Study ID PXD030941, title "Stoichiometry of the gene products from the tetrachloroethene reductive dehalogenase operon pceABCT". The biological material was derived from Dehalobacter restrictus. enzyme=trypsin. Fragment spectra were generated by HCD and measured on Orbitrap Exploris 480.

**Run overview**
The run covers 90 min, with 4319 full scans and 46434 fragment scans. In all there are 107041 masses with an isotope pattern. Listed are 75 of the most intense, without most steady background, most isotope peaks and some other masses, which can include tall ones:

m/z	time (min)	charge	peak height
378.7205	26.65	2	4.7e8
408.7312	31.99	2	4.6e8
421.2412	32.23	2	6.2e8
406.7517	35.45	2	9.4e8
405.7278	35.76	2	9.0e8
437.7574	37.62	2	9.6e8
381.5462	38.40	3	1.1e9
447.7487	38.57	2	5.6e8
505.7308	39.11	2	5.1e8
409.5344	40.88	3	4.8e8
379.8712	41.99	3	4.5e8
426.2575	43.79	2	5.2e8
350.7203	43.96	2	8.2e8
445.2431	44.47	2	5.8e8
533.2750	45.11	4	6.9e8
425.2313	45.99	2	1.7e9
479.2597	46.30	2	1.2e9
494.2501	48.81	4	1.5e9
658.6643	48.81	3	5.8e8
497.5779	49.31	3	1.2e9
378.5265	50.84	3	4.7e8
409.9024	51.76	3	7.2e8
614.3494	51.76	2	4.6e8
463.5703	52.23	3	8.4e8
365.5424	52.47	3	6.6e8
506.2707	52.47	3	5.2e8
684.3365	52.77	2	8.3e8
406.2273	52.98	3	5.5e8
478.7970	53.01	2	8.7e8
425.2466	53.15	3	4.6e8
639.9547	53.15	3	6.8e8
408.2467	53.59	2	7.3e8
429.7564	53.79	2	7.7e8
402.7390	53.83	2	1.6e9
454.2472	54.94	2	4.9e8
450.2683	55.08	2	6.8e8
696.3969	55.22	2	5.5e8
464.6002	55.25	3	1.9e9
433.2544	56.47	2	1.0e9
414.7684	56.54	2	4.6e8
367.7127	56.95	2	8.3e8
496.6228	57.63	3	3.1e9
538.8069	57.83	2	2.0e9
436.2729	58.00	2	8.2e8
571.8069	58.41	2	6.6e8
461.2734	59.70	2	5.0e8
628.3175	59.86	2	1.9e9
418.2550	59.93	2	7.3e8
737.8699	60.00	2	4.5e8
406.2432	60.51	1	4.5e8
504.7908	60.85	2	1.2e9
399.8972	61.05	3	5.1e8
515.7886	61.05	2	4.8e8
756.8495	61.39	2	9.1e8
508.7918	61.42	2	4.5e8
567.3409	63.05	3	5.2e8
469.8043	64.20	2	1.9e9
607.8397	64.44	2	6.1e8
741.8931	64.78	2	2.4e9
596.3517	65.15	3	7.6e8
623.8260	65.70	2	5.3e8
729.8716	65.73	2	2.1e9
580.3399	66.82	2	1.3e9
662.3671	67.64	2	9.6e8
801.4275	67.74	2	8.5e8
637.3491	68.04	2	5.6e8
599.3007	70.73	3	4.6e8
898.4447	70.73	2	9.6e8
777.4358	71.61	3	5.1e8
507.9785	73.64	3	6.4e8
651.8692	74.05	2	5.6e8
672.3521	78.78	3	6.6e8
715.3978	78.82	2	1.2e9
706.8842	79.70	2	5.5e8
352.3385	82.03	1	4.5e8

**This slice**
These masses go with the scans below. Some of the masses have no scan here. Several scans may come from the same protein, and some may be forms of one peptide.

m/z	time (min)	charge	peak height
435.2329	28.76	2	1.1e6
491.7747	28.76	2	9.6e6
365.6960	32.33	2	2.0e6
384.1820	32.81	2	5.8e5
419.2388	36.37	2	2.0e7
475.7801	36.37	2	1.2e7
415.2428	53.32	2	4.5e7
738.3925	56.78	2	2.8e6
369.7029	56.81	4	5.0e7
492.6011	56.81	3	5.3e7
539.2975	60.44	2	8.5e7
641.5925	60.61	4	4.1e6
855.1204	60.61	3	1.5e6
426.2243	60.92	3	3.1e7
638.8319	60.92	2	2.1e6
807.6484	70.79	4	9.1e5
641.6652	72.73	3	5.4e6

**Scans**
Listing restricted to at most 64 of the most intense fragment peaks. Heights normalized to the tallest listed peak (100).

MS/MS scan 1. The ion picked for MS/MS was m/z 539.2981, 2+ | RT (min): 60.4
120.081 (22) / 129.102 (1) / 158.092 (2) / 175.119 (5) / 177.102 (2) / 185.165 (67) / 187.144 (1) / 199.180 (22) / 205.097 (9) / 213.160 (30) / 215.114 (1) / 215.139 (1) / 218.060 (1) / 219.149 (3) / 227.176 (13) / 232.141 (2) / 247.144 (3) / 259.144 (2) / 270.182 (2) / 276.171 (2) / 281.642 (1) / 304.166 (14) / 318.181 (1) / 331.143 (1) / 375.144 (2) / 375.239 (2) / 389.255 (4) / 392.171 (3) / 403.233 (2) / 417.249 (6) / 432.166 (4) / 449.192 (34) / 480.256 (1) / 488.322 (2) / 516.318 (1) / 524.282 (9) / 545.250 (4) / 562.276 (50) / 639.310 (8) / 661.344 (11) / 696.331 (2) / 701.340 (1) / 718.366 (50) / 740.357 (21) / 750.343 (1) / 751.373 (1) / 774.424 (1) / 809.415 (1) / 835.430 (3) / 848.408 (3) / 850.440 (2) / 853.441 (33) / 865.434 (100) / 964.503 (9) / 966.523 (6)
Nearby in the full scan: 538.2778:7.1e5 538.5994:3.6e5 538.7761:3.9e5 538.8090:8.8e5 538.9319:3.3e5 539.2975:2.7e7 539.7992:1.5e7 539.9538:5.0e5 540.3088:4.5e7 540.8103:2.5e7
Proposed peptide: IVFGVIGC[Carbamidomethyl]GR
Chance of being right: 99%
Ions assigned:
120.081 (22) imm F / 129.102 (1) n/a / 158.092 (2) y1-NH3 / 175.119 (5) y1 / 177.102 (2) internal-FG-CO / 185.165 (67) a2 / 187.144 (1) n/a / 199.180 (22) n/a / 205.097 (9) internal-FG / 213.160 (30) b2 / 215.114 (1) y2-NH3 / 215.139 (1) n/a / 218.060 (1) internal-GC[Carbamidomethyl] / 219.149 (3) internal-VF-CO / 227.176 (13) n/a / 232.141 (2) y2 / 247.144 (3) internal-VF / 259.144 (2) n/a / 270.182 (2) internal-GVI / 276.171 (2) n/a / 281.642 (1) y5 2+ / 304.166 (14) internal-VFG / 318.181 (1) n/a / 331.143 (1) internal-IGC[Carbamidomethyl] / 375.144 (2) y3-NH3 / 375.239 (2) n/a / 389.255 (4) a4 / 392.171 (3) y3 / 403.233 (2) internal-VFGV / 417.249 (6) b4 / 432.166 (4) y4-NH3 / 449.192 (34) y4 / 480.256 (1) n/a / 488.322 (2) a5 / 516.318 (1) b5 / 524.282 (9) n/a / 545.250 (4) y5-NH3 / 562.276 (50) y5 / 639.310 (8) n/a / 661.344 (11) y6 / 696.331 (2) n/a / 701.340 (1) y7-NH3 / 718.366 (50) y7 / 740.357 (21) n/a / 750.343 (1) n/a / 751.373 (1) n/a / 774.424 (1) n/a / 809.415 (1) n/a / 835.430 (3) n/a / 848.408 (3) y8-NH3 / 850.440 (2) n/a / 853.441 (33) n/a / 865.434 (100) y8 / 964.503 (9) y9 / 966.523 (6) n/a

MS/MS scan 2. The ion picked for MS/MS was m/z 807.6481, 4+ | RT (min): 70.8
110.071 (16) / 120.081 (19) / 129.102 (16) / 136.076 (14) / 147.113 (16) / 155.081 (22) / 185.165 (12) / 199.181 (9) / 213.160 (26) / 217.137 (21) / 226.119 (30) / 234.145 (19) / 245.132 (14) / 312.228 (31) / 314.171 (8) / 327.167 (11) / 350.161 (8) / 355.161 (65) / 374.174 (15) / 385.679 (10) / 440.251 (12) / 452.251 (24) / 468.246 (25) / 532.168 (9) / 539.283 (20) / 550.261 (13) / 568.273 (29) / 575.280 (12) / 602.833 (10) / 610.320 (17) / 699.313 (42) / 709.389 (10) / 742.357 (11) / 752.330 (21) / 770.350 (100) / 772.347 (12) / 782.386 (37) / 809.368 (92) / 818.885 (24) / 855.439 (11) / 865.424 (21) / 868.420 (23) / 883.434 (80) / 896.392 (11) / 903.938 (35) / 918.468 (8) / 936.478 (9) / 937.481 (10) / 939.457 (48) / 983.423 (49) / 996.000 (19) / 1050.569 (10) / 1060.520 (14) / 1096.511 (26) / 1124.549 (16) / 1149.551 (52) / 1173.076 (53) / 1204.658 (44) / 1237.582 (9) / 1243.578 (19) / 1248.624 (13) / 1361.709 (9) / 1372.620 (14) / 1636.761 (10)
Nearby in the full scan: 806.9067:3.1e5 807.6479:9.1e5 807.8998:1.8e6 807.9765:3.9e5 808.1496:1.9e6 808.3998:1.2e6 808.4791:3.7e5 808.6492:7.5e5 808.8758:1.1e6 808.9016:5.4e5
Proposed peptide: HTESIMAIPGAELAAVC[Carbamidomethyl]DIVPERAEDFASK
Chance of being right: 99%
Ions assigned:
110.071 (16) imm H / 120.081 (19) imm F / 129.102 (16) y1-H2O / 136.076 (14) n/a / 147.113 (16) y1 / 155.081 (22) internal-PG / 185.165 (12) internal-IV-CO / 199.181 (9) n/a / 213.160 (26) internal-IV / 217.137 (21) internal-IM-CO / 226.119 (30) internal-PGA / 234.145 (19) y2 / 245.132 (14) internal-IM / 312.228 (31) n/a / 314.171 (8) internal-AEL / 327.167 (11) n/a / 350.161 (8) b6 2+ / 355.161 (65) internal-PGAE / 374.174 (15) n/a / 385.679 (10) b7 2+ / 440.251 (12) n/a / 452.251 (24) y4 / 468.246 (25) internal-PGAEL / 532.168 (9) n/a / 539.283 (20) internal-PGAELA / 550.261 (13) b5-H2O / 568.273 (29) b5 / 575.280 (12) y10 2+ / 602.833 (10) n/a / 610.320 (17) n/a / 699.313 (42) b6 / 709.389 (10) n/a / 742.357 (11) a7 / 752.330 (21) n/a / 770.350 (100) b7 / 772.347 (12) n/a / 782.386 (37) y22 3+ / 809.368 (92) n/a / 818.885 (24) y14 2+ / 855.439 (11) a8 / 865.424 (21) b8-H2O / 868.420 (23) y15 2+ / 883.434 (80) b8 / 896.392 (11) n/a / 903.938 (35) y16 2+ / 918.468 (8) n/a / 936.478 (9) n/a / 937.481 (10) n/a / 939.457 (48) y17 2+ / 983.423 (49) n/a / 996.000 (19) y18 2+ / 1050.569 (10) n/a / 1060.520 (14) y19 2+ / 1096.511 (26) n/a / 1124.549 (16) y21 2+ / 1149.551 (52) y10 / 1173.076 (53) y22 2+ / 1204.658 (44) n/a / 1237.582 (9) b12 / 1243.578 (19) n/a / 1248.624 (13) y11 / 1361.709 (9) y12 / 1372.620 (14) n/a / 1636.761 (10) y14

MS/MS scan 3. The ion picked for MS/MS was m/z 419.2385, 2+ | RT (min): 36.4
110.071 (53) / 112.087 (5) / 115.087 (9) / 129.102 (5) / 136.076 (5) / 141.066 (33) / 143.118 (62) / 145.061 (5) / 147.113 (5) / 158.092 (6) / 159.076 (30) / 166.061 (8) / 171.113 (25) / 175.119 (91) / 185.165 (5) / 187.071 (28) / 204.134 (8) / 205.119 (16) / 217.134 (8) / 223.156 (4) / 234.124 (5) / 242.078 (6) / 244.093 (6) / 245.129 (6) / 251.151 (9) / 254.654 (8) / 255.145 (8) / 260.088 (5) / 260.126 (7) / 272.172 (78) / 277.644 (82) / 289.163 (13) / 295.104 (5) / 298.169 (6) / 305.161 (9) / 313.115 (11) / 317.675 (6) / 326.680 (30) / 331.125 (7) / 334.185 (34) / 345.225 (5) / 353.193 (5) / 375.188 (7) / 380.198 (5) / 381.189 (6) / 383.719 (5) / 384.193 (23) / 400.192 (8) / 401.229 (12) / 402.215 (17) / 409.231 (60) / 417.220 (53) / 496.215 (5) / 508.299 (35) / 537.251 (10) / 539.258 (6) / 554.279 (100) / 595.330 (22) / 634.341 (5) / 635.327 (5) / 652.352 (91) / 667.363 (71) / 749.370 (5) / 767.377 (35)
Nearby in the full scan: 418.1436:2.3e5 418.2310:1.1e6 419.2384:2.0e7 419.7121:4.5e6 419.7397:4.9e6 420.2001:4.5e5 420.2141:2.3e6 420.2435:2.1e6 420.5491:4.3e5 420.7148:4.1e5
Proposed peptide: AVIHQNR
Chance of being right: 99%
Ions assigned:
110.071 (53) imm H / 112.087 (5) imm R-NH3 / 115.087 (9) n/a / 129.102 (5) n/a / 136.076 (5) n/a / 141.066 (33) n/a / 143.118 (62) a2 / 145.061 (5) n/a / 147.113 (5) n/a / 158.092 (6) y1-NH3 / 159.076 (30) n/a / 166.061 (8) n/a / 171.113 (25) b2 / 175.119 (91) y1 / 185.165 (5) n/a / 187.071 (28) n/a / 204.134 (8) n/a / 205.119 (16) n/a / 217.134 (8) n/a / 223.156 (4) internal-IH-CO / 234.124 (5) n/a / 242.078 (6) n/a / 244.093 (6) n/a / 245.129 (6) n/a / 251.151 (9) internal-IH / 254.654 (8) n/a / 255.145 (8) n/a / 260.088 (5) n/a / 260.126 (7) n/a / 272.172 (78) n/a / 277.644 (82) y4 2+ / 289.163 (13) y2 / 295.104 (5) n/a / 298.169 (6) n/a / 305.161 (9) n/a / 313.115 (11) n/a / 317.675 (6) n/a / 326.680 (30) n/a / 331.125 (7) n/a / 334.185 (34) y5 2+ / 345.225 (5) n/a / 353.193 (5) n/a / 375.188 (7) n/a / 380.198 (5) n/a / 381.189 (6) n/a / 383.719 (5) y6 2+ / 384.193 (23) n/a / 400.192 (8) y3-NH3 / 401.229 (12) n/a / 402.215 (17) n/a / 409.231 (60) n/a / 417.220 (53) y3 / 496.215 (5) n/a / 508.299 (35) n/a / 537.251 (10) y4-NH3 / 539.258 (6) n/a / 554.279 (100) y4 / 595.330 (22) n/a / 634.341 (5) n/a / 635.327 (5) n/a / 652.352 (91) n/a / 667.363 (71) y5 / 749.370 (5) n/a / 767.377 (35) n/a

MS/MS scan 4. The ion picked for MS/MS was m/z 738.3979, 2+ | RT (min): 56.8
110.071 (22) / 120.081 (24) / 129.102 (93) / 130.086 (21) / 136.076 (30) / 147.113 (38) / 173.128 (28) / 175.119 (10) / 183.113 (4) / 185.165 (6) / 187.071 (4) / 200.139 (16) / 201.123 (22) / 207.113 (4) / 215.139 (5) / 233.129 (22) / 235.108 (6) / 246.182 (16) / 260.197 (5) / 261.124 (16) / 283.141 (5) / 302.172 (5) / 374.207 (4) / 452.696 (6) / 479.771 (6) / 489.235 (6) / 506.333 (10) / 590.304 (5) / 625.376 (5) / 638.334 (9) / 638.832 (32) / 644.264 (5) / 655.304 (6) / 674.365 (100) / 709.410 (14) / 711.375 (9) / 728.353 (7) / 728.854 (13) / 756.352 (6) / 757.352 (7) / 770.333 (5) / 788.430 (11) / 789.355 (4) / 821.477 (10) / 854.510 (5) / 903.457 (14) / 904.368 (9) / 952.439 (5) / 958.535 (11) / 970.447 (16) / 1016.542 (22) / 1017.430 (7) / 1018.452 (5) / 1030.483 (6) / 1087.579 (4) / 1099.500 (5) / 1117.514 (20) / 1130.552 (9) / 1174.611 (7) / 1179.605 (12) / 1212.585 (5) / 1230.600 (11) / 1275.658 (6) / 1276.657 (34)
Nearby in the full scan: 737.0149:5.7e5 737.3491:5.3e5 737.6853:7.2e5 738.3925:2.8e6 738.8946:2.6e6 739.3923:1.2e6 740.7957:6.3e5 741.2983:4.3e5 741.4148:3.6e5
Proposed peptide: AKPYLDYHDLLK
Chance of being right: 99%
Ions assigned:
110.071 (22) imm H / 120.081 (24) n/a / 129.102 (93) y1-H2O / 130.086 (21) y1-NH3 / 136.076 (30) imm Y / 147.113 (38) y1 / 173.128 (28) n/a / 175.119 (10) n/a / 183.113 (4) b2-NH3 / 185.165 (6) n/a / 187.071 (4) n/a / 200.139 (16) b2 / 201.123 (22) n/a / 207.113 (4) n/a / 215.139 (5) n/a / 233.129 (22) n/a / 235.108 (6) n/a / 246.182 (16) n/a / 260.197 (5) y2 / 261.124 (16) n/a / 283.141 (5) n/a / 302.172 (5) n/a / 374.207 (4) internal-PYL / 452.696 (6) n/a / 479.771 (6) n/a / 489.235 (6) internal-PYLD / 506.333 (10) n/a / 590.304 (5) y9 2+ / 625.376 (5) n/a / 638.334 (9) n/a / 638.832 (32) y10 2+ / 644.264 (5) n/a / 655.304 (6) n/a / 674.365 (100) n/a / 709.410 (14) n/a / 711.375 (9) n/a / 728.353 (7) n/a / 728.854 (13) n/a / 756.352 (6) n/a / 757.352 (7) n/a / 770.333 (5) n/a / 788.430 (11) y6 / 789.355 (4) internal-PYLDYH / 821.477 (10) n/a / 854.510 (5) n/a / 903.457 (14) y7 / 904.368 (9) n/a / 952.439 (5) n/a / 958.535 (11) n/a / 970.447 (16) n/a / 1016.542 (22) y8 / 1017.430 (7) n/a / 1018.452 (5) n/a / 1030.483 (6) n/a / 1087.579 (4) n/a / 1099.500 (5) n/a / 1117.514 (20) n/a / 1130.552 (9) n/a / 1174.611 (7) n/a / 1179.605 (12) y9 / 1212.585 (5) n/a / 1230.600 (11) n/a / 1275.658 (6) n/a / 1276.657 (34) y10

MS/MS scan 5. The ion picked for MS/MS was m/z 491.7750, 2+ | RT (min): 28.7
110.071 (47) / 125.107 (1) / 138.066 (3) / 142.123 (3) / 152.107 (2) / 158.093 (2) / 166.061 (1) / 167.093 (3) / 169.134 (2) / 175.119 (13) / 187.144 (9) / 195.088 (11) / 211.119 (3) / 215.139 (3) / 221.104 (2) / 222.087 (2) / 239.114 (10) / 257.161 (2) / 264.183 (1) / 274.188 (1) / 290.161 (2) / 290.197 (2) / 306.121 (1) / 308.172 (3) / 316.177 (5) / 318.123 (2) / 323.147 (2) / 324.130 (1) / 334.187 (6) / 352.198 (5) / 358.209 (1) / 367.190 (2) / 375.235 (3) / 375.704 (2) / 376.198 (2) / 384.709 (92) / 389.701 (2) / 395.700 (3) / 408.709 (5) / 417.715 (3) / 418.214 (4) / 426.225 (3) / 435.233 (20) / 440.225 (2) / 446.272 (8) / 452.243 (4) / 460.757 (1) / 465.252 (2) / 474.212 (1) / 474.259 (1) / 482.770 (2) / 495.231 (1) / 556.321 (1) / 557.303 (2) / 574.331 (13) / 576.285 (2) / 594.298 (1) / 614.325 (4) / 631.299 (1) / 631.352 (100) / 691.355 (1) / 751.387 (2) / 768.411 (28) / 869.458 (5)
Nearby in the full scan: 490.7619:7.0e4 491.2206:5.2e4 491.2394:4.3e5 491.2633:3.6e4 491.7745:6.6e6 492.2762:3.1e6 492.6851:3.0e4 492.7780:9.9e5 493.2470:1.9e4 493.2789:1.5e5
Proposed peptide: LTHGQATVR
Chance of being right: 99%
Ions assigned:
110.071 (47) imm H / 125.107 (1) n/a / 138.066 (3) n/a / 142.123 (3) n/a / 152.107 (2) n/a / 158.093 (2) y1-NH3 / 166.061 (1) n/a / 167.093 (3) internal-HG-CO / 169.134 (2) n/a / 175.119 (13) y1 / 187.144 (9) a2 / 195.088 (11) internal-HG / 211.119 (3) internal-TH-CO / 215.139 (3) b2 / 221.104 (2) internal-TH-H2O / 222.087 (2) n/a / 239.114 (10) internal-TH / 257.161 (2) y2-NH3 / 264.183 (1) n/a / 274.188 (1) y2 / 290.161 (2) n/a / 290.197 (2) n/a / 306.121 (1) n/a / 308.172 (3) n/a / 316.177 (5) y6 2+ / 318.123 (2) n/a / 323.147 (2) internal-HGQ / 324.130 (1) n/a / 334.187 (6) b3-H2O / 352.198 (5) b3 / 358.209 (1) y3-NH3 / 367.190 (2) n/a / 375.235 (3) y3 / 375.704 (2) y7-H2O 2+ / 376.198 (2) y7-NH3 2+ / 384.709 (92) y7 2+ / 389.701 (2) n/a / 395.700 (3) n/a / 408.709 (5) n/a / 417.715 (3) n/a / 418.214 (4) n/a / 426.225 (3) y8-H2O 2+ / 435.233 (20) y8 2+ / 440.225 (2) n/a / 446.272 (8) y4 / 452.243 (4) n/a / 460.757 (1) n/a / 465.252 (2) n/a / 474.212 (1) n/a / 474.259 (1) n/a / 482.770 (2) p-H2O 2+ / 495.231 (1) n/a / 556.321 (1) y5-H2O / 557.303 (2) y5-NH3 / 574.331 (13) y5 / 576.285 (2) n/a / 594.298 (1) n/a / 614.325 (4) y6-NH3 / 631.299 (1) n/a / 631.352 (100) y6 / 691.355 (1) b7-H2O / 751.387 (2) y7-NH3 / 768.411 (28) y7 / 869.458 (5) y8

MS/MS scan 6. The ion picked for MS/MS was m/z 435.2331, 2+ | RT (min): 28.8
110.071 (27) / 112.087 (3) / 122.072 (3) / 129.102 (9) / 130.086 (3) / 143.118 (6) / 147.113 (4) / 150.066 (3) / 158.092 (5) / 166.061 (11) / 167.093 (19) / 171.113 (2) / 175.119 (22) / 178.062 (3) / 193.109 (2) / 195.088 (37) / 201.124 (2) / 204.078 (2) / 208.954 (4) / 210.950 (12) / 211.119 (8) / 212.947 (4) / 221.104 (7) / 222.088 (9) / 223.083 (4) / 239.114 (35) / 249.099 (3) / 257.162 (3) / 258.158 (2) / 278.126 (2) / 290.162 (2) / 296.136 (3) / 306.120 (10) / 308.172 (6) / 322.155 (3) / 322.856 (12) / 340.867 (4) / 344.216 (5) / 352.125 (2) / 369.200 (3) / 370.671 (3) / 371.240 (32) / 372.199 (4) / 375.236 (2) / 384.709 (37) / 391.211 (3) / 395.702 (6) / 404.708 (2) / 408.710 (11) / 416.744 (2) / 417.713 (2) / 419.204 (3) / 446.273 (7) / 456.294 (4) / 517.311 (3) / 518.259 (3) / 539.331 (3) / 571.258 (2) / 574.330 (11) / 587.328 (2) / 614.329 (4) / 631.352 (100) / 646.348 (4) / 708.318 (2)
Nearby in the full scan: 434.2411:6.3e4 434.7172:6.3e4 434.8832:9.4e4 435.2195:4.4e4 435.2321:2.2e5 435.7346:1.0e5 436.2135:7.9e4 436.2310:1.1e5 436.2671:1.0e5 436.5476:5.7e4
Compared with scan 5, this peptide measures about 113.08 Da lighter. The two peak together, so the shorter may have broken off the longer in the ion source. The peaks in common include scan 5's y1, y3, y4, y5, y6 and y7 2+. Shifted by that mass: that scan's b3 to 239.114 (b2 here).
Proposed peptide: THGQATVR
Chance of being right: 99%
Ions assigned:
110.071 (27) imm H / 112.087 (3) imm R-NH3 / 122.072 (3) n/a / 129.102 (9) n/a / 130.086 (3) n/a / 143.118 (6) n/a / 147.113 (4) n/a / 150.066 (3) n/a / 158.092 (5) y1-NH3 / 166.061 (11) n/a / 167.093 (19) internal-HG-CO / 171.113 (2) n/a / 175.119 (22) y1 / 178.062 (3) n/a / 193.109 (2) n/a / 195.088 (37) internal-HG / 201.124 (2) internal-TV / 204.078 (2) n/a / 208.954 (4) n/a / 210.950 (12) n/a / 211.119 (8) a2 / 212.947 (4) n/a / 221.104 (7) b2-H2O / 222.088 (9) n/a / 223.083 (4) n/a / 239.114 (35) b2 / 249.099 (3) n/a / 257.162 (3) y2-NH3 / 258.158 (2) n/a / 278.126 (2) b3-H2O / 290.162 (2) n/a / 296.136 (3) b3 / 306.120 (10) n/a / 308.172 (6) n/a / 322.155 (3) n/a / 322.856 (12) n/a / 340.867 (4) n/a / 344.216 (5) n/a / 352.125 (2) n/a / 369.200 (3) n/a / 370.671 (3) n/a / 371.240 (32) n/a / 372.199 (4) n/a / 375.236 (2) y3 / 384.709 (37) y7 2+ / 391.211 (3) n/a / 395.702 (6) n/a / 404.708 (2) n/a / 408.710 (11) n/a / 416.744 (2) n/a / 417.713 (2) n/a / 419.204 (3) n/a / 446.273 (7) y4 / 456.294 (4) n/a / 517.311 (3) n/a / 518.259 (3) n/a / 539.331 (3) n/a / 571.258 (2) n/a / 574.330 (11) y5 / 587.328 (2) n/a / 614.329 (4) y6-NH3 / 631.352 (100) y6 / 646.348 (4) n/a / 708.318 (2) n/a

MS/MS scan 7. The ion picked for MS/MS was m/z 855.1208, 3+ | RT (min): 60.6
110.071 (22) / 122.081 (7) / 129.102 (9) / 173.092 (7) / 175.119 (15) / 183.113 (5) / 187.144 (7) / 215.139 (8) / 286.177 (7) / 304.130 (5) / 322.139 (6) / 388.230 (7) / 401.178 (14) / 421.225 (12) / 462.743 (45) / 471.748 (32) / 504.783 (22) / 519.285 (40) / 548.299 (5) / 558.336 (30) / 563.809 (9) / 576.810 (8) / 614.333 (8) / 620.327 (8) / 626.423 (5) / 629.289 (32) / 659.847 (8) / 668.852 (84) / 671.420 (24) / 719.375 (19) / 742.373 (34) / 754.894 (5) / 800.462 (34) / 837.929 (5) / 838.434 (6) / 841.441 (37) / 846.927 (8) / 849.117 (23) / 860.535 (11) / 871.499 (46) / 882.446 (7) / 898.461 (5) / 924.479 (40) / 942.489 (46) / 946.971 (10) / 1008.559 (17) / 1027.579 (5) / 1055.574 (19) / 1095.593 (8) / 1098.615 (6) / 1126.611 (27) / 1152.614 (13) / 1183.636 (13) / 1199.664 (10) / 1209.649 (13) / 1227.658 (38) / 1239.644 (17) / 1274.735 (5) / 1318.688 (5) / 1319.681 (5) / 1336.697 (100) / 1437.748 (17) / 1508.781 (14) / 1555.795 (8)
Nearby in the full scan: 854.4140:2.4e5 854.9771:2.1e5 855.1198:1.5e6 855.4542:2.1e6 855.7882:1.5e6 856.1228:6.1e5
Proposed peptide: REDIDIVTIATPSGSHAEIGIAAAR
Chance of being right: 99%
Ions assigned:
110.071 (22) imm H / 122.081 (7) n/a / 129.102 (9) n/a / 173.092 (7) internal-AT / 175.119 (15) y1 / 183.113 (5) n/a / 187.144 (7) internal-TI-CO / 215.139 (8) internal-TI / 286.177 (7) internal-TIA / 304.130 (5) n/a / 322.139 (6) n/a / 388.230 (7) y4 / 401.178 (14) b3 / 421.225 (12) b7 2+ / 462.743 (45) b8-H2O 2+ / 471.748 (32) b8 2+ / 504.783 (22) y10 2+ / 519.285 (40) b9-H2O 2+ / 548.299 (5) y11 2+ / 558.336 (30) y6 / 563.809 (9) b10 2+ / 576.810 (8) y12 2+ / 614.333 (8) b11 2+ / 620.327 (8) y13 2+ / 626.423 (5) n/a / 629.289 (32) b5 / 659.847 (8) y14-H2O 2+ / 668.852 (84) y14 2+ / 671.420 (24) y7 / 719.375 (19) y15 2+ / 742.373 (34) b6 / 754.894 (5) y16 2+ / 800.462 (34) y8 / 837.929 (5) b16-H2O 2+ / 838.434 (6) b16-H2O 2+ 13C / 841.441 (37) b7 / 846.927 (8) b16 2+ / 849.117 (23) p-H2O 3+ / 860.535 (11) n/a / 871.499 (46) y9 / 882.446 (7) b17 2+ / 898.461 (5) n/a / 924.479 (40) b8-H2O / 942.489 (46) b8 / 946.971 (10) b18 2+ / 1008.559 (17) y10 / 1027.579 (5) a9 / 1055.574 (19) b9 / 1095.593 (8) y11 / 1098.615 (6) a10 / 1126.611 (27) b10 / 1152.614 (13) y12 / 1183.636 (13) n/a / 1199.664 (10) a11 / 1209.649 (13) b11-H2O / 1227.658 (38) b11 / 1239.644 (17) y13 / 1274.735 (5) n/a / 1318.688 (5) y14-H2O / 1319.681 (5) y14-NH3 / 1336.697 (100) y14 / 1437.748 (17) y15 / 1508.781 (14) y16 / 1555.795 (8) b15

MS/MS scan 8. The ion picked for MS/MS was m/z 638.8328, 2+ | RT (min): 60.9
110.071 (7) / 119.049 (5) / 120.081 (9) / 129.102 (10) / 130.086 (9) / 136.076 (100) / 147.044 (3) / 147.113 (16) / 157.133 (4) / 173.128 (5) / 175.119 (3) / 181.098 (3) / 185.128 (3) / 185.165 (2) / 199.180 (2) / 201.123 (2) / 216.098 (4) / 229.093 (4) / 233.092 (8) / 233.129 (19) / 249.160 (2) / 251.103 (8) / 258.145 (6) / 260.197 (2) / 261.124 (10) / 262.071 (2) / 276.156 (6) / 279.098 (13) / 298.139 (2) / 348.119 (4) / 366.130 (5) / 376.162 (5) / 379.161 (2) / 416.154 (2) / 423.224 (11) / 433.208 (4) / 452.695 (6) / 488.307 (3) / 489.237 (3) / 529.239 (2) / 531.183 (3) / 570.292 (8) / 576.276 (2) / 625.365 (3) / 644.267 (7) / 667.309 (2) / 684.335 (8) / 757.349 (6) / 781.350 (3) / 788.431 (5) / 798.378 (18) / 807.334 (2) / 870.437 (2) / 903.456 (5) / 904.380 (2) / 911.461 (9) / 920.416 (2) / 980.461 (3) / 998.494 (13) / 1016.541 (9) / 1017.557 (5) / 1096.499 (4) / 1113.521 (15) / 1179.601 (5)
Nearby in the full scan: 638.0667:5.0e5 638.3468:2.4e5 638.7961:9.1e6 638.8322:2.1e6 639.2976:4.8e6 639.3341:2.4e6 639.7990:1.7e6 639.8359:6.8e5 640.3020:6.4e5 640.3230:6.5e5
Against scan 4, this peptide measures about 199.13 Da lighter. Shared peaks include scan 4's y1, y2, y6, y7, y8 and y9.
Proposed peptide: PYLDYHDLLK
Chance of being right: 99%
Ions assigned:
110.071 (7) imm H / 119.049 (5) n/a / 120.081 (9) n/a / 129.102 (10) y1-H2O / 130.086 (9) y1-NH3 / 136.076 (100) imm Y / 147.044 (3) n/a / 147.113 (16) y1 / 157.133 (4) n/a / 173.128 (5) n/a / 175.119 (3) n/a / 181.098 (3) n/a / 185.128 (3) n/a / 185.165 (2) n/a / 199.180 (2) n/a / 201.123 (2) n/a / 216.098 (4) n/a / 229.093 (4) n/a / 233.092 (8) n/a / 233.129 (19) a2 / 249.160 (2) n/a / 251.103 (8) internal-DY-CO / 258.145 (6) n/a / 260.197 (2) y2 / 261.124 (10) b2 / 262.071 (2) n/a / 276.156 (6) n/a / 279.098 (13) internal-DY / 298.139 (2) n/a / 348.119 (4) n/a / 366.130 (5) n/a / 376.162 (5) n/a / 379.161 (2) n/a / 416.154 (2) internal-DYH / 423.224 (11) n/a / 433.208 (4) n/a / 452.695 (6) b7 2+ / 488.307 (3) y4 / 489.237 (3) b4 / 529.239 (2) internal-LDYH / 531.183 (3) internal-DYHD / 570.292 (8) n/a / 576.276 (2) n/a / 625.365 (3) y5 / 644.267 (7) n/a / 667.309 (2) n/a / 684.335 (8) n/a / 757.349 (6) n/a / 781.350 (3) n/a / 788.431 (5) y6 / 798.378 (18) n/a / 807.334 (2) n/a / 870.437 (2) n/a / 903.456 (5) y7 / 904.380 (2) b7 / 911.461 (9) n/a / 920.416 (2) n/a / 980.461 (3) n/a / 998.494 (13) n/a / 1016.541 (9) y8 / 1017.557 (5) n/a / 1096.499 (4) n/a / 1113.521 (15) n/a / 1179.601 (5) y9

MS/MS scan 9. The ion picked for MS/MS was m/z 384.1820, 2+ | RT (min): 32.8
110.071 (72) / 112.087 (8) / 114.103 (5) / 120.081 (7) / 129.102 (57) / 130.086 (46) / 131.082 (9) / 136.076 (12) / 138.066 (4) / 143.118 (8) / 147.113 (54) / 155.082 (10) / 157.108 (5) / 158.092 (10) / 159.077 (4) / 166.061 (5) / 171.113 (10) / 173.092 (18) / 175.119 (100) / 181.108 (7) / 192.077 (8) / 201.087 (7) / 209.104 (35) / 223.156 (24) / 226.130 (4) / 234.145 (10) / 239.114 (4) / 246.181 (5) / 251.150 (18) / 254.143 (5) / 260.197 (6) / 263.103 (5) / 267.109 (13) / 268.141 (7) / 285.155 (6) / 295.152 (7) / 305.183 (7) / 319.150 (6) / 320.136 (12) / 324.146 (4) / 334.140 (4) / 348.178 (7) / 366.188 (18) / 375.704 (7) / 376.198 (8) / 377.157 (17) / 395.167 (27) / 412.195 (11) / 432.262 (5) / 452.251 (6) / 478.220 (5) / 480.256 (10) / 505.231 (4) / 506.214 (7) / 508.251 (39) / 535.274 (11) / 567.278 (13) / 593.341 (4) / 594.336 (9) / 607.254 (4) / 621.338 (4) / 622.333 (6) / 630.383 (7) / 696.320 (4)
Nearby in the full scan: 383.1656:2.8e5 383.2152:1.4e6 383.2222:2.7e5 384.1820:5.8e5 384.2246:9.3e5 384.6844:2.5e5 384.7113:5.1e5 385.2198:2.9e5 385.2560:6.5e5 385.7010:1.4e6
Compared with scan 2, this peptide measures about 2460.21 Da lighter. The peaks in common include that scan's y1, y2 and y4.
Proposed peptide: AEDFASK
Chance of being right: 99%
Ions assigned:
110.071 (72) n/a / 112.087 (8) n/a / 114.103 (5) n/a / 120.081 (7) imm F / 129.102 (57) y1-H2O / 130.086 (46) y1-NH3 / 131.082 (9) n/a / 136.076 (12) n/a / 138.066 (4) n/a / 143.118 (8) n/a / 147.113 (54) y1 / 155.082 (10) n/a / 157.108 (5) n/a / 158.092 (10) n/a / 159.077 (4) n/a / 166.061 (5) n/a / 171.113 (10) n/a / 173.092 (18) a2 / 175.119 (100) n/a / 181.108 (7) n/a / 192.077 (8) n/a / 201.087 (7) b2 / 209.104 (35) n/a / 223.156 (24) n/a / 226.130 (4) n/a / 234.145 (10) y2 / 239.114 (4) n/a / 246.181 (5) n/a / 251.150 (18) n/a / 254.143 (5) n/a / 260.197 (6) n/a / 263.103 (5) n/a / 267.109 (13) n/a / 268.141 (7) n/a / 285.155 (6) n/a / 295.152 (7) n/a / 305.183 (7) y3 / 319.150 (6) n/a / 320.136 (12) n/a / 324.146 (4) n/a / 334.140 (4) n/a / 348.178 (7) n/a / 366.188 (18) n/a / 375.704 (7) n/a / 376.198 (8) n/a / 377.157 (17) n/a / 395.167 (27) n/a / 412.195 (11) n/a / 432.262 (5) n/a / 452.251 (6) y4 / 478.220 (5) n/a / 480.256 (10) n/a / 505.231 (4) n/a / 506.214 (7) n/a / 508.251 (39) n/a / 535.274 (11) n/a / 567.278 (13) y5 / 593.341 (4) n/a / 594.336 (9) n/a / 607.254 (4) n/a / 621.338 (4) n/a / 622.333 (6) n/a / 630.383 (7) n/a / 696.320 (4) y6

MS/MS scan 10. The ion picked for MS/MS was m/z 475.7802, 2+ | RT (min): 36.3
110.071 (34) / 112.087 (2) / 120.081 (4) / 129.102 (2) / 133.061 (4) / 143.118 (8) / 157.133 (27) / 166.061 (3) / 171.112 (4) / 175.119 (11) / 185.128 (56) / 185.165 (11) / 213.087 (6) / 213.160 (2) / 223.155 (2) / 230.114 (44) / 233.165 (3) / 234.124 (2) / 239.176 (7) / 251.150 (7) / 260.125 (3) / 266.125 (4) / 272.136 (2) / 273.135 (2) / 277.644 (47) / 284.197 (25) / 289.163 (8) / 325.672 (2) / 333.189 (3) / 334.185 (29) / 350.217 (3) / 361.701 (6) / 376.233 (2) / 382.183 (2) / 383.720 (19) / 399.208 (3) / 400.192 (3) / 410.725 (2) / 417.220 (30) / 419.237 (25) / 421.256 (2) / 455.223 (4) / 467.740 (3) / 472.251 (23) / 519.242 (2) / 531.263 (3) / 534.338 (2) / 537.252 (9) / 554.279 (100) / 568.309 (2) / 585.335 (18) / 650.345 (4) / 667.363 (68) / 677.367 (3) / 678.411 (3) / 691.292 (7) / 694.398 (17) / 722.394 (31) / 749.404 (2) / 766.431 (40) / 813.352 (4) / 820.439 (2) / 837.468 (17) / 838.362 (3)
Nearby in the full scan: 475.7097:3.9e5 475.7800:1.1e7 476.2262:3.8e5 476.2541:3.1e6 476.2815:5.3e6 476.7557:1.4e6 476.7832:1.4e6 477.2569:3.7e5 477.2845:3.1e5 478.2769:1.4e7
Compared with scan 3, this peptide measures about 113.08 Da heavier. The two peak together, so the shorter may have broken off the longer in the ion source. Shared peaks include that scan's y1, y2, y3, y4, y4 2+, y5, y5 2+ and y6 2+. Shifted by that mass: scan 3's b2 to 284.197 (b3 here).
Proposed peptide: LAVIHQNR
Chance of being right: 99%
Ions assigned:
110.071 (34) imm H / 112.087 (2) imm R-NH3 / 120.081 (4) n/a / 129.102 (2) n/a / 133.061 (4) n/a / 143.118 (8) internal-AV-CO / 157.133 (27) a2 / 166.061 (3) n/a / 171.112 (4) internal-AV / 175.119 (11) y1 / 185.128 (56) b2 / 185.165 (11) internal-VI-CO / 213.087 (6) n/a / 213.160 (2) internal-VI / 223.155 (2) internal-IH-CO / 230.114 (44) n/a / 233.165 (3) n/a / 234.124 (2) n/a / 239.176 (7) n/a / 251.150 (7) internal-IH / 260.125 (3) n/a / 266.125 (4) internal-HQ / 272.136 (2) y2-NH3 / 273.135 (2) n/a / 277.644 (47) y4 2+ / 284.197 (25) b3 / 289.163 (8) y2 / 325.672 (2) y5-NH3 2+ / 333.189 (3) n/a / 334.185 (29) y5 2+ / 350.217 (3) internal-VIH / 361.701 (6) n/a / 376.233 (2) n/a / 382.183 (2) n/a / 383.720 (19) y6 2+ / 399.208 (3) y3-H2O / 400.192 (3) y3-NH3 / 410.725 (2) y7-NH3 2+ / 417.220 (30) y3 / 419.237 (25) y7 2+ / 421.256 (2) internal-AVIH / 455.223 (4) n/a / 467.740 (3) n/a / 472.251 (23) n/a / 519.242 (2) n/a / 531.263 (3) n/a / 534.338 (2) b5 / 537.252 (9) y4-NH3 / 554.279 (100) y4 / 568.309 (2) n/a / 585.335 (18) n/a / 650.345 (4) n/a / 667.363 (68) y5 / 677.367 (3) n/a / 678.411 (3) n/a / 691.292 (7) n/a / 694.398 (17) n/a / 722.394 (31) n/a / 749.404 (2) y6-NH3 / 766.431 (40) y6 / 813.352 (4) n/a / 820.439 (2) y7-NH3 / 837.468 (17) y7 / 838.362 (3) n/a

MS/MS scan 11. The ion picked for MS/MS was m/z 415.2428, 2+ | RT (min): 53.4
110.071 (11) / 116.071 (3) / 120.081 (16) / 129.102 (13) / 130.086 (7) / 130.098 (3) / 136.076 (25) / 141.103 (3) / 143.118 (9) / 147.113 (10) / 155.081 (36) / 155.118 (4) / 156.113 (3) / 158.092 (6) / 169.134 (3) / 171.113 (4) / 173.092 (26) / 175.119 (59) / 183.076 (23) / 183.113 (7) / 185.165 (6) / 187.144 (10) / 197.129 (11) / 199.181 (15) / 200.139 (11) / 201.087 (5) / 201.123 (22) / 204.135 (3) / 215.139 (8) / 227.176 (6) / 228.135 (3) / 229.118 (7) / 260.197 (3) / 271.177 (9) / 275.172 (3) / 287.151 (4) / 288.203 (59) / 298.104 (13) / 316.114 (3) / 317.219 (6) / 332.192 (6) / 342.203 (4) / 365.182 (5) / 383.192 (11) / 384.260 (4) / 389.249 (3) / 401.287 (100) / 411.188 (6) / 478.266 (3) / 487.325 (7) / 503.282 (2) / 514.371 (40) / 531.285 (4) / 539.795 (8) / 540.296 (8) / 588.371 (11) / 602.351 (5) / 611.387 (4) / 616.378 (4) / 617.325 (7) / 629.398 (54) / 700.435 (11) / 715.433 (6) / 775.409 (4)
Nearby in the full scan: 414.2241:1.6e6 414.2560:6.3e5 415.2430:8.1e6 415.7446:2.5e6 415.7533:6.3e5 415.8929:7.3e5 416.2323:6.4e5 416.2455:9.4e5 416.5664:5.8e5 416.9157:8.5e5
Proposed peptide: EADLLIR
Chance of being right: 85%
Alternatives: EADLLLR 10%
These differ only by I and L, which have the same mass.
Ions assigned for the leading candidate:
110.071 (11) n/a / 116.071 (3) n/a / 120.081 (16) n/a / 129.102 (13) n/a / 130.086 (7) n/a / 130.098 (3) n/a / 136.076 (25) n/a / 141.103 (3) n/a / 143.118 (9) n/a / 147.113 (10) n/a / 155.081 (36) n/a / 155.118 (4) n/a / 156.113 (3) n/a / 158.092 (6) y1-NH3 / 169.134 (3) n/a / 171.113 (4) n/a / 173.092 (26) a2 / 175.119 (59) y1 / 183.076 (23) b2-H2O / 183.113 (7) n/a / 185.165 (6) n/a / 187.144 (10) n/a / 197.129 (11) n/a / 199.181 (15) internal-LL-CO / 200.139 (11) n/a / 201.087 (5) b2 / 201.123 (22) internal-DL-CO / 204.135 (3) n/a / 215.139 (8) n/a / 227.176 (6) internal-LL / 228.135 (3) n/a / 229.118 (7) internal-DL / 260.197 (3) n/a / 271.177 (9) y2-NH3 / 275.172 (3) n/a / 287.151 (4) n/a / 288.203 (59) y2 / 298.104 (13) b3-H2O / 316.114 (3) b3 / 317.219 (6) n/a / 332.192 (6) n/a / 342.203 (4) internal-DLL / 365.182 (5) n/a / 383.192 (11) n/a / 384.260 (4) y3-NH3 / 389.249 (3) n/a / 401.287 (100) y3 / 411.188 (6) b4-H2O / 478.266 (3) n/a / 487.325 (7) n/a / 503.282 (2) n/a / 514.371 (40) y4 / 531.285 (4) n/a / 539.795 (8) n/a / 540.296 (8) n/a / 588.371 (11) n/a / 602.351 (5) n/a / 611.387 (4) y5-H2O / 616.378 (4) n/a / 617.325 (7) n/a / 629.398 (54) y5 / 700.435 (11) y6 / 715.433 (6) n/a / 775.409 (4) n/a

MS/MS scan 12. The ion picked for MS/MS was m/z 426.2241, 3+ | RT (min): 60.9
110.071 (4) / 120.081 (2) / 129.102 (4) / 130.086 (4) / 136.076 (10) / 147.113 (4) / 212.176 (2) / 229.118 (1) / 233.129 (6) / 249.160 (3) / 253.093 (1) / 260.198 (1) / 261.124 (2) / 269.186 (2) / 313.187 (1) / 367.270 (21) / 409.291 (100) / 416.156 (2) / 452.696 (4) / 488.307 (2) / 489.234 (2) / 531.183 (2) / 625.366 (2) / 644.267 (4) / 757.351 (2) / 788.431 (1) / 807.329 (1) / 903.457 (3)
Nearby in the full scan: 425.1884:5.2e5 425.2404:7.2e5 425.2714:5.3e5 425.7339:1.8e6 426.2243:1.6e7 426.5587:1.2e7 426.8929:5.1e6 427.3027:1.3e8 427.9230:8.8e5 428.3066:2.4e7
Same neutral mass as scan 8, in a different charge state and at about the same time. Shared peaks include that scan's b4, b7 2+, y1, y2, y4, y5, y6 and y7.
Proposed peptide: PYLDYHDLLK
Chance of being right: 99%
Ions assigned:
110.071 (4) imm H / 120.081 (2) n/a / 129.102 (4) y1-H2O / 130.086 (4) y1-NH3 / 136.076 (10) imm Y / 147.113 (4) y1 / 212.176 (2) n/a / 229.118 (1) n/a / 233.129 (6) a2 / 249.160 (3) n/a / 253.093 (1) n/a / 260.198 (1) y2 / 261.124 (2) b2 / 269.186 (2) n/a / 313.187 (1) y5 2+ / 367.270 (21) n/a / 409.291 (100) n/a / 416.156 (2) internal-DYH / 452.696 (4) b7 2+ / 488.307 (2) y4 / 489.234 (2) b4 / 531.183 (2) internal-DYHD / 625.366 (2) y5 / 644.267 (4) n/a / 757.351 (2) n/a / 788.431 (1) y6 / 807.329 (1) n/a / 903.457 (3) y7

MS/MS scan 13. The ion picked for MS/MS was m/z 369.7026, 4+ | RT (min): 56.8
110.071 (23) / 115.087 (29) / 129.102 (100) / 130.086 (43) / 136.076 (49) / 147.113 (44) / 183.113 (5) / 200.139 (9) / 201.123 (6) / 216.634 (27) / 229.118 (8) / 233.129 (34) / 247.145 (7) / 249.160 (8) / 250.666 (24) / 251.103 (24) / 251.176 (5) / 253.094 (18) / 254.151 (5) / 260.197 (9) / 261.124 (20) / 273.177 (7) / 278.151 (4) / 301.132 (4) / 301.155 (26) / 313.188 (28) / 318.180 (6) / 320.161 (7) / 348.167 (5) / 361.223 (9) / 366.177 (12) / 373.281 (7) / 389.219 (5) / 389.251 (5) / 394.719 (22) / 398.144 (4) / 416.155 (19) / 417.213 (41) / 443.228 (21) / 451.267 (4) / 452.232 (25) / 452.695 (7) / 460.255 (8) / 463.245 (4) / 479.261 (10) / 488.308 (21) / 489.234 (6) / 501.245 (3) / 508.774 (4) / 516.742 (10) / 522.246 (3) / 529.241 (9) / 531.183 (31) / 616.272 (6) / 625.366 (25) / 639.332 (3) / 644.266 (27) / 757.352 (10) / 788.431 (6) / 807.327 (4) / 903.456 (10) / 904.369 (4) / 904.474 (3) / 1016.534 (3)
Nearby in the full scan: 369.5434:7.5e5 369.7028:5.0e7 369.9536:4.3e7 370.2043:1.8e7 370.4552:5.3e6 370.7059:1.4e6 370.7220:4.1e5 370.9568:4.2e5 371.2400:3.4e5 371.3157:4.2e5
Same neutral mass as scan 4, at another charge and at about the same time. Shared peaks include scan 4's b2, y1, y2, y6, y7 and y8.
Proposed peptide: AKPYLDYHDLLK
Chance of being right: 99%
Ions assigned:
110.071 (23) imm H / 115.087 (29) n/a / 129.102 (100) y1-H2O / 130.086 (43) y1-NH3 / 136.076 (49) imm Y / 147.113 (44) y1 / 183.113 (5) b2-NH3 / 200.139 (9) b2 / 201.123 (6) internal-LD-CO / 216.634 (27) n/a / 229.118 (8) internal-LD / 233.129 (34) internal-PY-CO / 247.145 (7) n/a / 249.160 (8) n/a / 250.666 (24) n/a / 251.103 (24) n/a / 251.176 (5) n/a / 253.094 (18) internal-HD / 254.151 (5) n/a / 260.197 (9) y2 / 261.124 (20) internal-PY / 273.177 (7) n/a / 278.151 (4) n/a / 301.132 (4) internal-YH / 301.155 (26) n/a / 313.188 (28) y5 2+ / 318.180 (6) n/a / 320.161 (7) n/a / 348.167 (5) n/a / 361.223 (9) n/a / 366.177 (12) internal-HDL / 373.281 (7) y3 / 389.219 (5) internal-KPY / 389.251 (5) n/a / 394.719 (22) y6 2+ / 398.144 (4) n/a / 416.155 (19) internal-DYH / 417.213 (41) b7-H2O 2+ / 443.228 (21) b4-NH3 / 451.267 (4) n/a / 452.232 (25) y7 2+ / 452.695 (7) n/a / 460.255 (8) b4 / 463.245 (4) n/a / 479.261 (10) internal-HDLL / 488.308 (21) y4 / 489.234 (6) internal-PYLD / 501.245 (3) n/a / 508.774 (4) y8 2+ / 516.742 (10) n/a / 522.246 (3) n/a / 529.241 (9) internal-LDYH / 531.183 (31) internal-DYHD / 616.272 (6) n/a / 625.366 (25) y5 / 639.332 (3) n/a / 644.266 (27) n/a / 757.352 (10) n/a / 788.431 (6) y6 / 807.327 (4) n/a / 903.456 (10) y7 / 904.369 (4) n/a / 904.474 (3) n/a / 1016.534 (3) y8

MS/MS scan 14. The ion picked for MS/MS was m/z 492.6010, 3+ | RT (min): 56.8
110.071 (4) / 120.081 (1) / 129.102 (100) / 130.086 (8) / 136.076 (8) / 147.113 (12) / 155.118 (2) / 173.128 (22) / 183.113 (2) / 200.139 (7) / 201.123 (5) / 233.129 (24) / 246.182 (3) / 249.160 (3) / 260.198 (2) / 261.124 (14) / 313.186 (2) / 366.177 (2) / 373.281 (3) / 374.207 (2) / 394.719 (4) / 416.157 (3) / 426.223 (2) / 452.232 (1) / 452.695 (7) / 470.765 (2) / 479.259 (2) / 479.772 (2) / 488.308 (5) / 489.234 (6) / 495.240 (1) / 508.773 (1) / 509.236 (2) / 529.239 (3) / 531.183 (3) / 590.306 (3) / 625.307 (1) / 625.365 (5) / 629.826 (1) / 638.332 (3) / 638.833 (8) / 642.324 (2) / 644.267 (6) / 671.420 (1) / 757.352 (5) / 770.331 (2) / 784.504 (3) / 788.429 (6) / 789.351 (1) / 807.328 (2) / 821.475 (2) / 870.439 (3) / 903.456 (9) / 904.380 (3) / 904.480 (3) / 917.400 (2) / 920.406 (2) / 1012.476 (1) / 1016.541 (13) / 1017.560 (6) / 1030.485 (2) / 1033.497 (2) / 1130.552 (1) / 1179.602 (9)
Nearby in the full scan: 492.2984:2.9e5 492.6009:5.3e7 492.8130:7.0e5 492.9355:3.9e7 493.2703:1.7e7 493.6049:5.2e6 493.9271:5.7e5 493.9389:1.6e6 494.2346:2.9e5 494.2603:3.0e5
Same neutral mass as scan 4, in a different charge state and at about the same time. Shared peaks include scan 4's y1, y2, y6, y7, y8, y9, y9 2+ and y10 2+.
Proposed peptide: AKPYLDYHDLLK
Chance of being right: 99%
Ions assigned:
110.071 (4) imm H / 120.081 (1) n/a / 129.102 (100) y1-H2O / 130.086 (8) y1-NH3 / 136.076 (8) imm Y / 147.113 (12) y1 / 155.118 (2) n/a / 173.128 (22) n/a / 183.113 (2) b2-NH3 / 200.139 (7) b2 / 201.123 (5) n/a / 233.129 (24) n/a / 246.182 (3) n/a / 249.160 (3) n/a / 260.198 (2) y2 / 261.124 (14) n/a / 313.186 (2) y5 2+ / 366.177 (2) internal-HDL / 373.281 (3) y3 / 374.207 (2) internal-PYL / 394.719 (4) y6 2+ / 416.157 (3) internal-DYH / 426.223 (2) b7 2+ / 452.232 (1) y7 2+ / 452.695 (7) n/a / 470.765 (2) n/a / 479.259 (2) internal-HDLL / 479.772 (2) n/a / 488.308 (5) y4 / 489.234 (6) internal-PYLD / 495.240 (1) n/a / 508.773 (1) y8 2+ / 509.236 (2) n/a / 529.239 (3) internal-LDYH / 531.183 (3) internal-DYHD / 590.306 (3) y9 2+ / 625.307 (1) n/a / 625.365 (5) y5 / 629.826 (1) y10-H2O 2+ / 638.332 (3) n/a / 638.833 (8) y10 2+ / 642.324 (2) n/a / 644.267 (6) n/a / 671.420 (1) n/a / 757.352 (5) n/a / 770.331 (2) n/a / 784.504 (3) n/a / 788.429 (6) y6 / 789.351 (1) internal-PYLDYH / 807.328 (2) n/a / 821.475 (2) n/a / 870.439 (3) n/a / 903.456 (9) y7 / 904.380 (3) n/a / 904.480 (3) n/a / 917.400 (2) n/a / 920.406 (2) n/a / 1012.476 (1) n/a / 1016.541 (13) y8 / 1017.560 (6) n/a / 1030.485 (2) n/a / 1033.497 (2) n/a / 1130.552 (1) n/a / 1179.602 (9) y9

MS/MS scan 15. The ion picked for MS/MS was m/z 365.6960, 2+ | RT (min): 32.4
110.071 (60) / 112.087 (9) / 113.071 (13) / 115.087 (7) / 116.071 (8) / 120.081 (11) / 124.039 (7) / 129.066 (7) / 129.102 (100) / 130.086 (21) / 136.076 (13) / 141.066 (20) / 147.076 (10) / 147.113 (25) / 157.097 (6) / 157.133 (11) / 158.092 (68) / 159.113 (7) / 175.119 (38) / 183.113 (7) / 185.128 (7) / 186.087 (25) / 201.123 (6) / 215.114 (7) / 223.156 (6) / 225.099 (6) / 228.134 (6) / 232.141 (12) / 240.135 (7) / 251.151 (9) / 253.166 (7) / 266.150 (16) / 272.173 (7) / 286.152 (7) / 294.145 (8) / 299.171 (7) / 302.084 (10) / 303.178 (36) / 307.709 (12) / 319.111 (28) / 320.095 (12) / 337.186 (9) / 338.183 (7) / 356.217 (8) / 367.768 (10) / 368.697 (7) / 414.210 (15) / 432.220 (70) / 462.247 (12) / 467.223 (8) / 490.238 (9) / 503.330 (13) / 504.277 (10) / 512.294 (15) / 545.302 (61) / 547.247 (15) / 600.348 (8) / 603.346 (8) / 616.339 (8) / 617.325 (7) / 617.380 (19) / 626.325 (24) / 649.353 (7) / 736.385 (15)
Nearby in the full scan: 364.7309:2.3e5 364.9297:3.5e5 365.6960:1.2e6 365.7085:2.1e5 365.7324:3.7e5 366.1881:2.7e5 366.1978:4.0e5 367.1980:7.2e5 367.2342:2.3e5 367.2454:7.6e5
Proposed peptide: NALEAGR
Chance of being right: 99%
Ions assigned:
110.071 (60) n/a / 112.087 (9) imm R-NH3 / 113.071 (13) n/a / 115.087 (7) n/a / 116.071 (8) n/a / 120.081 (11) n/a / 124.039 (7) n/a / 129.066 (7) n/a / 129.102 (100) n/a / 130.086 (21) n/a / 136.076 (13) n/a / 141.066 (20) n/a / 147.076 (10) n/a / 147.113 (25) n/a / 157.097 (6) n/a / 157.133 (11) n/a / 158.092 (68) a2 / 159.113 (7) n/a / 175.119 (38) y1 / 183.113 (7) n/a / 185.128 (7) n/a / 186.087 (25) b2 / 201.123 (6) n/a / 215.114 (7) y2-NH3 / 223.156 (6) n/a / 225.099 (6) n/a / 228.134 (6) n/a / 232.141 (12) y2 / 240.135 (7) n/a / 251.151 (9) n/a / 253.166 (7) n/a / 266.150 (16) n/a / 272.173 (7) n/a / 286.152 (7) y3-NH3 / 294.145 (8) n/a / 299.171 (7) b3 / 302.084 (10) n/a / 303.178 (36) y3 / 307.709 (12) n/a / 319.111 (28) n/a / 320.095 (12) n/a / 337.186 (9) n/a / 338.183 (7) n/a / 356.217 (8) n/a / 367.768 (10) n/a / 368.697 (7) n/a / 414.210 (15) y4-H2O / 432.220 (70) y4 / 462.247 (12) n/a / 467.223 (8) n/a / 490.238 (9) n/a / 503.330 (13) n/a / 504.277 (10) n/a / 512.294 (15) n/a / 545.302 (61) y5 / 547.247 (15) n/a / 600.348 (8) n/a / 603.346 (8) n/a / 616.339 (8) y6 / 617.325 (7) n/a / 617.380 (19) n/a / 626.325 (24) n/a / 649.353 (7) n/a / 736.385 (15) n/a

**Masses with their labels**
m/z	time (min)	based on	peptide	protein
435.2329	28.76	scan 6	THGQATVR	Gfo/Idh/MocA family oxidoreductase (A0A857DLT1)
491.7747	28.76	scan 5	LTHGQATVR	Gfo/Idh/MocA family oxidoreductase (A0A857DLT1)
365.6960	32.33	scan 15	NALEAGR	Gfo/Idh/MocA family oxidoreductase (A0A857DLT1)
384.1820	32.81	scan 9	AEDFASK	Gfo/Idh/MocA family oxidoreductase (A0A857DLT1)
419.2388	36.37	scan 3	AVIHQNR	Gfo/Idh/MocA family oxidoreductase (A0A857DLT1)
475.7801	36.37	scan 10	LAVIHQNR	Gfo/Idh/MocA family oxidoreductase (A0A857DLT1)
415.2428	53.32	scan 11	EADLLIR	Gfo/Idh/MocA family oxidoreductase (A0A857DLT1)
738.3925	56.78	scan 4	AKPYLDYHDLLK	Gfo/Idh/MocA family oxidoreductase (A0A857DLT1)
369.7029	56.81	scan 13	AKPYLDYHDLLK	Gfo/Idh/MocA family oxidoreductase (A0A857DLT1)
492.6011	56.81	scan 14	AKPYLDYHDLLK	Gfo/Idh/MocA family oxidoreductase (A0A857DLT1)
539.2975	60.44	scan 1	IVFGVIGC[Carbamidomethyl]GR	Gfo/Idh/MocA family oxidoreductase (A0A857DLT1)
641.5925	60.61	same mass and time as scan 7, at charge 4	REDIDIVTIATPSGSHAEIGIAAAR	Gfo/Idh/MocA family oxidoreductase (A0A857DLT1)
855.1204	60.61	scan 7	REDIDIVTIATPSGSHAEIGIAAAR	Gfo/Idh/MocA family oxidoreductase (A0A857DLT1)
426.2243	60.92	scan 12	PYLDYHDLLK	Gfo/Idh/MocA family oxidoreductase (A0A857DLT1)
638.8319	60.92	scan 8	PYLDYHDLLK	Gfo/Idh/MocA family oxidoreductase (A0A857DLT1)
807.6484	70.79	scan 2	HTESIMAIPGAELAAVC[Carbamidomethyl]DIVPERAEDFASK	Gfo/Idh/MocA family oxidoreductase (A0A857DLT1)
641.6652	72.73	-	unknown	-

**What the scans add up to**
- Scans 1, 2, 3, 4, 5, 6, 7, 8, 9, 10, 11, 12, 13, 14 and 15: 12 peptides of Gfo/Idh/MocA family oxidoreductase (GQ588_13370, A0A857DLT1). These scans cover residues 6-15, 20-49, 52-88, 105-111, 120-127, 137-143 and 147-155 of its 347 residues.